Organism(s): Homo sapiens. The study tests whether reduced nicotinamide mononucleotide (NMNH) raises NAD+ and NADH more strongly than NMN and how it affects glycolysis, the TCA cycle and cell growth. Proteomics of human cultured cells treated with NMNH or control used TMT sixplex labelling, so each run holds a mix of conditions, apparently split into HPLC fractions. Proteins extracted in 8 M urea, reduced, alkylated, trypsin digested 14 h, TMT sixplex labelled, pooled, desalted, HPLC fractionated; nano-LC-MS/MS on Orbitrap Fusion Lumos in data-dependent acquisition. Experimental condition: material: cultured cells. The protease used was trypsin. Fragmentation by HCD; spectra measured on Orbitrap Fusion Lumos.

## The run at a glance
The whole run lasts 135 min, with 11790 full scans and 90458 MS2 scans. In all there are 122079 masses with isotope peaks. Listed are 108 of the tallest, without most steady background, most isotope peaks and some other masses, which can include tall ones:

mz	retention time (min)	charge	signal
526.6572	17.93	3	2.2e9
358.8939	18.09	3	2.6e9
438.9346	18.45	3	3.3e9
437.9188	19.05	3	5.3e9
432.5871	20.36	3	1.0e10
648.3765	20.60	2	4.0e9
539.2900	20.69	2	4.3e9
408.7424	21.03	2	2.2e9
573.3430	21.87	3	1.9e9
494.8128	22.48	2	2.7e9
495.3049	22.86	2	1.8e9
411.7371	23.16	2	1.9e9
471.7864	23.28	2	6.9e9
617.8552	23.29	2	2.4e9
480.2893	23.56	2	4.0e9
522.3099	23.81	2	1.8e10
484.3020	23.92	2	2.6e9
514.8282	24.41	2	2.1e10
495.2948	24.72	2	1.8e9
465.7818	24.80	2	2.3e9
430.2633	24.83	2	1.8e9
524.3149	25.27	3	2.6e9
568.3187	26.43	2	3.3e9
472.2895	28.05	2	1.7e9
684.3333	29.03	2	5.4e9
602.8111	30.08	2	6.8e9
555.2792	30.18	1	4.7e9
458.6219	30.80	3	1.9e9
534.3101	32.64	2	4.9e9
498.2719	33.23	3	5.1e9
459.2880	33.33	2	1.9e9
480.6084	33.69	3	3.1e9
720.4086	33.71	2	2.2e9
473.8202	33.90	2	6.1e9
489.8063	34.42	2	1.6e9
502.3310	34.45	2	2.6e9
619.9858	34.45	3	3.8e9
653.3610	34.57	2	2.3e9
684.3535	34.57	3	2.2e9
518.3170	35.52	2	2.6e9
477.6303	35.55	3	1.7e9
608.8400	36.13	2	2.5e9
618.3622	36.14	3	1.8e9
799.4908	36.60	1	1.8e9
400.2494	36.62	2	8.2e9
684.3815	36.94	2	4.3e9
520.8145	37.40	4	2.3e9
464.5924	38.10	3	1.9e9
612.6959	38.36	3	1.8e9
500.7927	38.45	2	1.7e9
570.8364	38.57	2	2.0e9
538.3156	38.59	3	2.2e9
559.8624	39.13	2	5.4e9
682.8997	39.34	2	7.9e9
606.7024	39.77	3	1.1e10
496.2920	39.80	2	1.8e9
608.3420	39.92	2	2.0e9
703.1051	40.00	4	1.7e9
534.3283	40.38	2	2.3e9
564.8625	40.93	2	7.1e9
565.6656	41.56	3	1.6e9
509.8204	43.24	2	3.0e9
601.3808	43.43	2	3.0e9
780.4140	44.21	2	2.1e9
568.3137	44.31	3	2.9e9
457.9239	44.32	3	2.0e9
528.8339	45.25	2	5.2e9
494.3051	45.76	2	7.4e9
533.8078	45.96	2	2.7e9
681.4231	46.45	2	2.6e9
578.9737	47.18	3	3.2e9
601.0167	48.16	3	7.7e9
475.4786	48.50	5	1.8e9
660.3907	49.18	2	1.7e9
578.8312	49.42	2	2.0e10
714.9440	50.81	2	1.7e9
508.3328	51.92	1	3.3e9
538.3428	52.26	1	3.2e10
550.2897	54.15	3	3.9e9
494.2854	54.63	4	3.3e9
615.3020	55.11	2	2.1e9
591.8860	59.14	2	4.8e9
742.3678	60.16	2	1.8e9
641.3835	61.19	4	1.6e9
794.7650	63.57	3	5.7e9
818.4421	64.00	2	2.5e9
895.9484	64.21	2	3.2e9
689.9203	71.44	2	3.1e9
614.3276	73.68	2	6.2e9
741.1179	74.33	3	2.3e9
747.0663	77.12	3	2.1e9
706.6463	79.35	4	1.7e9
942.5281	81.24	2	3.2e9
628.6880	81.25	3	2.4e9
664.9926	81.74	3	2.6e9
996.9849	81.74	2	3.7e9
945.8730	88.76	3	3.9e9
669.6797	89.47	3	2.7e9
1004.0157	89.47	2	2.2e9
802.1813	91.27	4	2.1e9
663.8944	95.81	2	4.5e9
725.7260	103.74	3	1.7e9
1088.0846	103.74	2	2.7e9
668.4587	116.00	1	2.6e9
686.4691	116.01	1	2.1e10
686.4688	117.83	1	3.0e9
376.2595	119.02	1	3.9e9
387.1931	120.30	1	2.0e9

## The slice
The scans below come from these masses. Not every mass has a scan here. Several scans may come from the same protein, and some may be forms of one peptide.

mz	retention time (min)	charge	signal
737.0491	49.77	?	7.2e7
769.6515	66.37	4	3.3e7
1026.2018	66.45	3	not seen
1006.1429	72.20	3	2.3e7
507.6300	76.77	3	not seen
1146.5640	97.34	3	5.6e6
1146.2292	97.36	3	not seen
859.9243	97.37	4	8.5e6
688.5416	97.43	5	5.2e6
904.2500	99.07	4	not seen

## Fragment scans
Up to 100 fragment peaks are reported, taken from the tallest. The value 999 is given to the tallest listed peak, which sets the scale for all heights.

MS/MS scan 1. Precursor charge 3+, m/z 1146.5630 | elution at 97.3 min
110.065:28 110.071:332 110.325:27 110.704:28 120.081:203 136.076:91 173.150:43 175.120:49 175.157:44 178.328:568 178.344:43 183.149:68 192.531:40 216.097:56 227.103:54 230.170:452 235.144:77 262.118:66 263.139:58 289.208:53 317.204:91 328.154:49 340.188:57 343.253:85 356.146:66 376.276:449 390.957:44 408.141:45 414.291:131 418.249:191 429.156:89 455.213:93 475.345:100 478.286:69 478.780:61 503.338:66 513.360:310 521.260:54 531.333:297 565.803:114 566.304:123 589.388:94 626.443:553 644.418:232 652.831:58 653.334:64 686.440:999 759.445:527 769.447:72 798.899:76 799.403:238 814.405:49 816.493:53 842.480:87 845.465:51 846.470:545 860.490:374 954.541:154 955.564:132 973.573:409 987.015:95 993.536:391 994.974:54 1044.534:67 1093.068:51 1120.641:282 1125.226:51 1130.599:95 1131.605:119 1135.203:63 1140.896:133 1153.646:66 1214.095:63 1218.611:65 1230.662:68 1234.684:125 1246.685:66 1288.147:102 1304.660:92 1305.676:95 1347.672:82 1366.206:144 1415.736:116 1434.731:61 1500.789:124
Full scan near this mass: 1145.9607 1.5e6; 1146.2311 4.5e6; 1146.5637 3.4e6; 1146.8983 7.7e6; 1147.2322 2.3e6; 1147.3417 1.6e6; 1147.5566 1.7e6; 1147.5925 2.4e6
Peak identities: y1 +K[TMT6plex] (376.276); y2 +V (475.345); y3 +N (589.388); y4 +P (686.440); y5 +C[Carbamidomethyl] (846.470); y6 +F (993.536); y7 +H (1130.599); y7^2 (565.803); y9 +SS (1304.660); y9^2 (652.831); b1 +[TMT6plex]-S (317.204); b2 +T (418.249); b3 +L (531.333); b4 +I (644.418); b5 +D (759.445); b6 +T (860.490); b7 +L (973.573); b8 +F (1120.641); b9 +N (1234.684); b6-H2O (842.480); b7-H2O (955.564); a1 (289.208); a3 (503.338); NT internal (216.097); FN internal (262.118); EDY internal (408.141); immonium H (110.071); immonium F (120.081); immonium Y (136.076); cleaved tag (230.170); y7^2 isotope (566.304); y9^2 isotope (653.334); y7 isotope (1131.605)
Suggested sequence: [TMT6plex]-STLIDTLFNTNFEDYESSHFC[Carbamidomethyl]PNVK[TMT6plex] via the M+1 peak
Posterior probability: 98%

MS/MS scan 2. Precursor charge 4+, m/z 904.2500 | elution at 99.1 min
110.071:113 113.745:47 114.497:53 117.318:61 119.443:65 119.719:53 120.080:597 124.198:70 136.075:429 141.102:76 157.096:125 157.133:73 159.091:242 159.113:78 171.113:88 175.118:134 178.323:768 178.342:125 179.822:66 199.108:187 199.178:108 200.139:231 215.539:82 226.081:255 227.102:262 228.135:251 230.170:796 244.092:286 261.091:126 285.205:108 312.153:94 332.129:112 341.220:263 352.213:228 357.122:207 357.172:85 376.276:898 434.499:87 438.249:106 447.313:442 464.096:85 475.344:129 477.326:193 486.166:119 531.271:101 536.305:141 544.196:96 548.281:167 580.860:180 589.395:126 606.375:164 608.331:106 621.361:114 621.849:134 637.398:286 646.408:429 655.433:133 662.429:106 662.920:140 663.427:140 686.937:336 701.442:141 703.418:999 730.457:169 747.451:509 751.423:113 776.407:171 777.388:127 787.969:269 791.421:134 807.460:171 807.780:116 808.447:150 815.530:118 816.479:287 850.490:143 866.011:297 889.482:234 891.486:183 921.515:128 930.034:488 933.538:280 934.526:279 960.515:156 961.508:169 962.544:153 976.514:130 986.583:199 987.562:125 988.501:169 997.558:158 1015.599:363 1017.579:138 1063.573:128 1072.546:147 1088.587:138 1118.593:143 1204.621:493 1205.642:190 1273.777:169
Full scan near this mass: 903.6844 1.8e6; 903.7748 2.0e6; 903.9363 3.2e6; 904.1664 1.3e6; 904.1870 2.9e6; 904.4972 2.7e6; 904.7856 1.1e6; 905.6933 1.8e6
Peak identities: y1 +K[TMT6plex] (376.276); y2 +A (447.313); y6 (891.486); y9 +PTD (1204.621); b6^2 (580.860); b7 +L (1273.777); b7^2 (637.398); b8^2 +V (686.937); b9^2 +S (730.457); b10^2 +N[Deamidated] (787.969); b11^2 +G (816.479); b12^2 +V (866.011); b13^2 +Q (930.034); b14^2 +I (986.583); y7-H2O (988.501); b11-H2O^2 (807.460); b13-NH3^2 (921.515); VQI internal (341.220); immonium F (120.080); immonium Y (136.075); cleaved tag (230.170)
Suggested sequence: [TMT6plex]-IK[TMT6plex]LMSELVSN[Deamidated]GVQIYQFPTDDDTIAK[TMT6plex]
Posterior probability: 85%

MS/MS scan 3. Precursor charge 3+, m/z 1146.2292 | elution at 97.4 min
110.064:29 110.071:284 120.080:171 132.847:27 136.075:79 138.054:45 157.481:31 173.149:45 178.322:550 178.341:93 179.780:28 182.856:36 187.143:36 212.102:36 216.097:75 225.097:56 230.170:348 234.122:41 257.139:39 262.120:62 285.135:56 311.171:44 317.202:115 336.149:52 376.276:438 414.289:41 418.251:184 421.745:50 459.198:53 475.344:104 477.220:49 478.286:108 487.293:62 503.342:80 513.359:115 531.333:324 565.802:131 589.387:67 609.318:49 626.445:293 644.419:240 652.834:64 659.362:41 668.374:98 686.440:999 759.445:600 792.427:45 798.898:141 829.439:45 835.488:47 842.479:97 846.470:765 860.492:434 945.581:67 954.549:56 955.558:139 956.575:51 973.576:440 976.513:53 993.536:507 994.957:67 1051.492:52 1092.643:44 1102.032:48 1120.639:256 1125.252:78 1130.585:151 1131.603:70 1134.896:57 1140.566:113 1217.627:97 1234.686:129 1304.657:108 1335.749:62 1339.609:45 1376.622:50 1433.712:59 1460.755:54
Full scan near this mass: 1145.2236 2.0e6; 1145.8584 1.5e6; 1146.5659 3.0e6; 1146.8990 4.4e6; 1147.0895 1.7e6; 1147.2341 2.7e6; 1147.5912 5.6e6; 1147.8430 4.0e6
Peak identities: y1 +K[TMT6plex] (376.276); y2 +V (475.344); y3 +N (589.387); y4 +P (686.440); y5 +C[Carbamidomethyl] (846.470); y6 +F (993.536); y7^2 +H (565.802); y8 +S (1217.627); y8^2 (609.318); y9 +S (1304.657); y9^2 (652.834); y10 +E (1433.712); b1 +[TMT6plex]-S (317.202); b2 +T (418.251); b3 +L (531.333); b4 +I (644.419); b5 +D (759.445); b6 +T (860.492); b7 +L (973.576); b8 +F (1120.639); b9 +N (1234.686); y5-NH3 (829.439); y6-NH3 (976.513); b6-H2O (842.479); b7-H2O (955.558); a3 (503.342); a7 (945.581); a8 (1092.643); PN internal (212.102); NT internal (216.097); SH internal (225.097); FN-CO internal (234.122); HF-CO internal (257.139); FN internal (262.120); HF internal (285.135); PNV internal (311.171); SSHF internal (459.198); immonium H (110.071); immonium F (120.080); immonium Y (136.075); cleaved tag (230.170)
Suggested sequence: [TMT6plex]-STLIDTLFNTNFEDYESSHFC[Carbamidomethyl]PNVK[TMT6plex]
Posterior probability: 99%

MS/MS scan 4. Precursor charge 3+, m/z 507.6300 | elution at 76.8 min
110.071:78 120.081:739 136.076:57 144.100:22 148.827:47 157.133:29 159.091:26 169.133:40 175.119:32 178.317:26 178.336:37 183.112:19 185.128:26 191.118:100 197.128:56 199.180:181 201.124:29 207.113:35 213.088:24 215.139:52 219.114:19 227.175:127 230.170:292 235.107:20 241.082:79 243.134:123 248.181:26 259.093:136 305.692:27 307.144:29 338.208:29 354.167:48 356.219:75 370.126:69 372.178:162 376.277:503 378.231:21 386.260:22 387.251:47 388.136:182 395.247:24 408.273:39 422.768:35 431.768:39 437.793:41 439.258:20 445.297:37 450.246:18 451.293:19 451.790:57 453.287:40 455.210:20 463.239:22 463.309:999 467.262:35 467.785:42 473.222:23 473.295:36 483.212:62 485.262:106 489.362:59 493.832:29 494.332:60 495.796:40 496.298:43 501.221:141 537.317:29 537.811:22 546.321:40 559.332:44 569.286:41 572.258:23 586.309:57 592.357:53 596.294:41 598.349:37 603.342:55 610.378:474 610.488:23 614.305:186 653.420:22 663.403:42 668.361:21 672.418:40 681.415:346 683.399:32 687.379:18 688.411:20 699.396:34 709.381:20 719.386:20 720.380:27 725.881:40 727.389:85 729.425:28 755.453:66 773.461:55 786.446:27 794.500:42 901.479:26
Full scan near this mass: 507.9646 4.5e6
Peak identities: y1 +K[TMT6plex] (376.277); y2 +S (463.309); y3 +F (610.378); y3^2 (305.692); y4 +A (681.415); y5 +I (794.500); b2 +LL (227.175); b3 +E (356.219); b4 +E (485.262); b5 +E (614.305); b6 +I (727.389); y2-H2O (445.297); y4-H2O (663.403); b3-H2O (338.208); b5-H2O (596.294); b6-H2O (709.381); a2 (199.180); a5 (586.309); a6 (699.396); IA-CO internal (157.133); IA internal (185.128); AF-CO internal (191.118); FS-CO internal (207.113); LE-CO internal (215.139); AF internal (219.114); FS internal (235.107); EE-H2O internal (241.082); LE internal (243.134); EE internal (259.093); LEE-H2O internal (354.167); EEE-H2O internal (370.126); LEE internal (372.178); EEE internal (388.136); LEEE internal (501.221); immonium F (120.081); cleaved tag (230.170)
Suggested sequence: LLEEEIIAFSK[TMT6plex]
Posterior probability: 99%

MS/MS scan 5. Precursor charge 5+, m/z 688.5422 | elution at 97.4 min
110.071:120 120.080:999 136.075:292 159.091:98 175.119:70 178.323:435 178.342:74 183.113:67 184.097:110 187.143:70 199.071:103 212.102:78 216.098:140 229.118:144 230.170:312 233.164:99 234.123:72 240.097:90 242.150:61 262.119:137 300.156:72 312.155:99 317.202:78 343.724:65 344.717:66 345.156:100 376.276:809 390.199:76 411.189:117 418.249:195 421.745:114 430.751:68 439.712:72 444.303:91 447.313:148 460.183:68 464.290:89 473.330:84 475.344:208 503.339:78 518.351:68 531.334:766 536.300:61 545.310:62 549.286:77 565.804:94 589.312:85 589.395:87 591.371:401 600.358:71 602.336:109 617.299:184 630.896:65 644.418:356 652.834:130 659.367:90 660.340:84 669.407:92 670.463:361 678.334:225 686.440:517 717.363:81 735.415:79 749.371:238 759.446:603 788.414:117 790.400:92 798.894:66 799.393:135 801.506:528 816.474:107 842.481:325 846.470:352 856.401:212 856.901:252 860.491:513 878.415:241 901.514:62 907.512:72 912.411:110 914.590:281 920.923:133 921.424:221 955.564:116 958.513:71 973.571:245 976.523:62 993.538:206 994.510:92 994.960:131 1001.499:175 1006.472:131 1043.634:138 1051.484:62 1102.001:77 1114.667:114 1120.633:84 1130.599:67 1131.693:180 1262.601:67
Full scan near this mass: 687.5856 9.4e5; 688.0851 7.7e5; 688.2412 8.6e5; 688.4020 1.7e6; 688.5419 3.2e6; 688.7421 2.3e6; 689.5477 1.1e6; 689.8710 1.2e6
Peak identities: y1 +K[TMT6plex] (376.276); y2 +V (475.344); y4 +PN (686.440); y4^2 (343.724); y5 +C[Carbamidomethyl] (846.470); y6 +F (993.538); y7 +H (1130.599); y7^2 (565.804); y9^2 +SS (652.834); y10^2 +E (717.363); y11^2 +Y (798.894); y12^2 +D (856.401); y13^2 +E (920.923); y15^2 +NF (1051.484); y16^2 +T (1102.001); b1 +[TMT6plex]-S (317.202); b2 +T (418.249); b3 +L (531.334); b4 +I (644.418); b5 +D (759.446); b6 +T (860.491); b7 +L (973.571); y4-NH3 (669.407); y13-NH3^2 (912.411); b6-H2O (842.481); b7-H2O (955.564); a3 (503.339); PN internal (212.102); NT internal (216.098); ID internal (229.118); FN-CO internal (234.123); FN internal (262.119); immonium H (110.071); immonium F (120.080); immonium Y (136.075); cleaved tag (230.170); y11^2 isotope (799.393); y12^2 isotope (856.901); y13^2 isotope (921.424)
Suggested sequence: [TMT6plex]-STLIDTLFNTNFEDYESSHFC[Carbamidomethyl]PNVK[TMT6plex] via the M+2 peak
Posterior probability: 99%

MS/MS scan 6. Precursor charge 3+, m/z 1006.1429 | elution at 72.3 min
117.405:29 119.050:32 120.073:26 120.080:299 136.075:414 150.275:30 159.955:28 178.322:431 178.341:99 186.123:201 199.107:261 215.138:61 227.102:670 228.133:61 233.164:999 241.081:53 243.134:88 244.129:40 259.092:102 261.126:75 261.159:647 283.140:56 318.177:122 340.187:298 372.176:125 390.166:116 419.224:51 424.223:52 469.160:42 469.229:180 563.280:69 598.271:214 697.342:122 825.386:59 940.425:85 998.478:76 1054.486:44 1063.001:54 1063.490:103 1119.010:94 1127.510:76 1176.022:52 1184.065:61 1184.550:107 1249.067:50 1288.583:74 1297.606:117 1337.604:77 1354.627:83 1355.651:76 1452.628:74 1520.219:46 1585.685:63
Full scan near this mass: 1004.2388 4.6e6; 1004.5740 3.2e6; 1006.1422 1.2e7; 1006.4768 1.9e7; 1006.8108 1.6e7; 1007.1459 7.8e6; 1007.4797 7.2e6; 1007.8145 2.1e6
Peak identities: y6^2 (340.187); y9 +TNC[Carbamidomethyl] (1054.486); y23^2 (1249.067); immonium F (120.080)
Suggested sequence: [TMT6plex]-DSSGTAVAPEN[Deamidated]RHQPPSTNC[Carbamidomethyl]FGGRSR via the M+1 peak
Posterior probability: 35%
Close rivals: [TMT6plex]-DSSGTAVAPENRHQ[Deamidated]PPSTNC[Carbamidomethyl]FGGRSR via the M+1 peak 10%; [TMT6plex]-DSSGTAVAPENRHQPPSTN[Deamidated]C[Carbamidomethyl]FGGRSR via the M+1 peak 5%; [TMT6plex]-DSSGTAVAPENRHQPPSTNC[Carbamidomethyl]FGGRSR via the M+2 peak 5%

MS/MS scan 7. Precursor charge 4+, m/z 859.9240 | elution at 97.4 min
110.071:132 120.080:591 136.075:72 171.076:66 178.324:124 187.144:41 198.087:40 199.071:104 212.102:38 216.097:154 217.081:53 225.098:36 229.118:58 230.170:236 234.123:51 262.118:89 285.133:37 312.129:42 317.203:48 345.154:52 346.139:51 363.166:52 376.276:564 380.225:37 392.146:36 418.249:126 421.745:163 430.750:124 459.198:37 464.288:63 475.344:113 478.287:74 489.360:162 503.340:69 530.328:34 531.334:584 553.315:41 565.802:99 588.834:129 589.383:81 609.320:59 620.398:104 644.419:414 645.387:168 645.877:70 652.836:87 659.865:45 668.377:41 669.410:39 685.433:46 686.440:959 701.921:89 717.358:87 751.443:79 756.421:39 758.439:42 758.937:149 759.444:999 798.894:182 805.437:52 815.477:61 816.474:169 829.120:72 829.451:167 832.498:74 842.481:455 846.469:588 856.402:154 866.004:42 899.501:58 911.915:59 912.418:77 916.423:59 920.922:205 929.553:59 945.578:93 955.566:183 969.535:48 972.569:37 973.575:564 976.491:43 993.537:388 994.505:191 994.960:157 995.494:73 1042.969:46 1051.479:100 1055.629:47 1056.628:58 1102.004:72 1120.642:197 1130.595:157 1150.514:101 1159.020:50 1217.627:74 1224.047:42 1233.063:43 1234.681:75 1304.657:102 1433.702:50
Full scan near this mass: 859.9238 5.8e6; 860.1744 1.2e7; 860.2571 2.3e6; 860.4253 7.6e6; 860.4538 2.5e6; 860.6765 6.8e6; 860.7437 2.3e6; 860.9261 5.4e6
The same neutral mass as scan 3, in a different charge state and at about the same time. Shared peaks include that scan's y5, y6, y7^2, y8, y8^2, y9, y9^2 and y10.
Peak identities: y1 +K[TMT6plex] (376.276); y2 +V (475.344); y3 +N (589.383); y4 +P (686.440); y5 +C[Carbamidomethyl] (846.469); y6 +F (993.537); y7 +H (1130.595); y7^2 (565.802); y8 +S (1217.627); y8^2 (609.320); y9 +S (1304.657); y9^2 (652.836); y10 +E (1433.702); y10^2 (717.358); y11^2 +Y (798.894); y12^2 +D (856.402); y13^2 +E (920.922); y15^2 +NF (1051.479); y16^2 +T (1102.004); y17^2 +N (1159.020); b1 +[TMT6plex]-S (317.203); b2 +T (418.249); b3 +L (531.334); b4 +I (644.419); b5 +D (759.444); b7 +TL (973.575); b8 +F (1120.642); b9 +N (1234.681); y4-NH3 (669.410); y5-NH3 (829.451); y13-H2O^2 (911.915); y13-NH3^2 (912.418); y15-NH3^2 (1042.969); y17-NH3^2 (1150.514); y18-NH3^2 (1224.047); b6-H2O (842.481); b7-H2O (955.566); a3 (503.340); a7 (945.578); NT-H2O internal (198.087); DT-H2O internal (199.071); PN internal (212.102); NT internal (216.097); DT internal (217.081); SH internal (225.098); ID internal (229.118); FN-CO internal (234.123); FN internal (262.118); HF internal (285.133); SSH internal (312.129); FNT-H2O internal (345.154); FNT internal (363.166); FED internal (392.146); SSHF internal (459.198); immonium H (110.071); immonium F (120.080); immonium Y (136.075); cleaved tag (230.170)
Suggested sequence: [TMT6plex]-STLIDTLFNTNFEDYESSHFC[Carbamidomethyl]PNVK[TMT6plex]
Posterior probability: 99%

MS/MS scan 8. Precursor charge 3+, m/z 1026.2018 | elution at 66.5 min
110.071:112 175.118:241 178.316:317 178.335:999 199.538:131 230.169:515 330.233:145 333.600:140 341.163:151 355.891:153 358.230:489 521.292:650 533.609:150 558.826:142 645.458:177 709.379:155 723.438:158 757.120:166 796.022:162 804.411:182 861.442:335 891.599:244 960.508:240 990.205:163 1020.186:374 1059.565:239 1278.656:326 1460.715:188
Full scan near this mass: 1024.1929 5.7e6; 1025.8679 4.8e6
Peak identities: y1 +R (175.118); y3 +K[TMT6plex]L (645.458); y5 +FV (891.599); y9^2 (709.379); b1 +[TMT6plex]-Q (358.230); b2 +Y (521.292); b4 +PW (804.411); b5 +G (861.442); b6 +V (960.508); b7 +V (1059.565); a1 (330.233); precursor-NH3^3 (1020.186); immonium H (110.071); cleaved tag (230.169)
Suggested sequence: [TMT6plex]-QYPWGVVQVENENHC[Carbamidomethyl]DFVK[TMT6plex]LR via the M+1 peak
Posterior probability: 99%

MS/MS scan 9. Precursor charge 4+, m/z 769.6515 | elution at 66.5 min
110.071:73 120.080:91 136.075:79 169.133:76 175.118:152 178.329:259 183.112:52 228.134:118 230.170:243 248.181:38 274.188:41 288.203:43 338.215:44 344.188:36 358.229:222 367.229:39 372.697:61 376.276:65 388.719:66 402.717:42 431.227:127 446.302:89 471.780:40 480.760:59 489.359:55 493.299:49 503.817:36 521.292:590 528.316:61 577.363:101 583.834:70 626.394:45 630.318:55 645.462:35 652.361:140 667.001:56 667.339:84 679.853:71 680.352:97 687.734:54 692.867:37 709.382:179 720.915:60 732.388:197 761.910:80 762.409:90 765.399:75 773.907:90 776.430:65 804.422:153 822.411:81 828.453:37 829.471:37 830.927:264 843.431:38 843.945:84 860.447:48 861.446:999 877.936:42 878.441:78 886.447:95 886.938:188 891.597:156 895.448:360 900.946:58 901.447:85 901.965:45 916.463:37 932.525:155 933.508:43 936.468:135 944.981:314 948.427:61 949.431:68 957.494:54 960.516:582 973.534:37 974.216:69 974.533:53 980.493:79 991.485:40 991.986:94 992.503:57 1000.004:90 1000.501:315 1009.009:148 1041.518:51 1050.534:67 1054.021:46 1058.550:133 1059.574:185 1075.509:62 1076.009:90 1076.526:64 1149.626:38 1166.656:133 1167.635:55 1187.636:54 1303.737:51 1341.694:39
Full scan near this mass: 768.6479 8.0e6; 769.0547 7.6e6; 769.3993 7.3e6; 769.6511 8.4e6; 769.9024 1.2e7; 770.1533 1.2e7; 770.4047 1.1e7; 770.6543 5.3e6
Peak identities: y1 +R (175.118); y2 +L (288.203); y3 +K[TMT6plex] (645.462); y5 +FV (891.597); y5^2 (446.302); y6^2 +D (503.817); y7 +C[Carbamidomethyl] (1166.656); y7^2 (583.834); y8^2 +H (652.361); y9^2 +N (709.382); y10^2 +E (773.907); y11^2 +N (830.927); y12^2 +E (895.448); y13^2 +V (944.981); y13^3 (630.318); y14^2 +Q (1009.009); y15^2 +V (1058.550); y20^4 (680.352); b1 +[TMT6plex]-Q (358.229); b2 +Y (521.292); b4 +PW (804.422); b5 +G (861.446); b6 +V (960.516); b7 +V (1059.574); b8 +Q (1187.636); y7-NH3 (1149.626); y11-NH3^2 (822.411); y12-H2O^2 (886.447); y12-NH3^2 (886.938); y13-NH3^2 (936.468); y14-H2O^2 (1000.004); y14-NH3^2 (1000.501); b5-H2O (843.431); a2 (493.299); a4 (776.430); a6 (932.525); precursor-NH3^4 (765.399); VQ internal (228.134); immonium H (110.071); immonium F (120.080); immonium Y (136.075); cleaved tag (230.170)
Suggested sequence: [TMT6plex]-QYPWGVVQVENENHC[Carbamidomethyl]DFVK[TMT6plex]LR
Posterior probability: 99%

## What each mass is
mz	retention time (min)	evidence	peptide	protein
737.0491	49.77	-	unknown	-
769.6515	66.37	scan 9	[TMT6plex]-QYPWGVVQVENENHC[Carbamidomethyl]DFVK[TMT6plex]LR	SEPTIN10 (or a close relative)
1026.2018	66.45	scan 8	[TMT6plex]-QYPWGVVQVENENHC[Carbamidomethyl]DFVK[TMT6plex]LR via the M+1 peak	SEPTIN10 (or a close relative)
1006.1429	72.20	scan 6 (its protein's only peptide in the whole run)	[TMT6plex]-DSSGTAVAPEN[Deamidated]RHQPPSTNC[Carbamidomethyl]FGGRSR via the M+1 peak (only a guess)	WWP2, if the peptide is right (rests on one peptide)
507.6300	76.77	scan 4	LLEEEIIAFSK[TMT6plex]	SEPTIN10
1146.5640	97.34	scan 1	[TMT6plex]-STLIDTLFNTNFEDYESSHFC[Carbamidomethyl]PNVK[TMT6plex] via the M+1 peak	SEPTIN10
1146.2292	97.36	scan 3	[TMT6plex]-STLIDTLFNTNFEDYESSHFC[Carbamidomethyl]PNVK[TMT6plex]	SEPTIN10
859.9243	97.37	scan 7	[TMT6plex]-STLIDTLFNTNFEDYESSHFC[Carbamidomethyl]PNVK[TMT6plex]	SEPTIN10
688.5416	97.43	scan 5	[TMT6plex]-STLIDTLFNTNFEDYESSHFC[Carbamidomethyl]PNVK[TMT6plex] via the M+2 peak	SEPTIN10
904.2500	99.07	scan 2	[TMT6plex]-IK[TMT6plex]LMSELVSN[Deamidated]GVQIYQFPTDDDTIAK[TMT6plex]	SEPTIN10

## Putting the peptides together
- Scans 1, 2, 3, 4, 5, 7, 8 and 9: 4 peptides of Septin-10 (SEPTIN10, Q9P0V9). These scans cover residues 80-104, 223-248, 279-299 and 412-422 of its 454 residues. 1 of the peptides could also come from a close relative.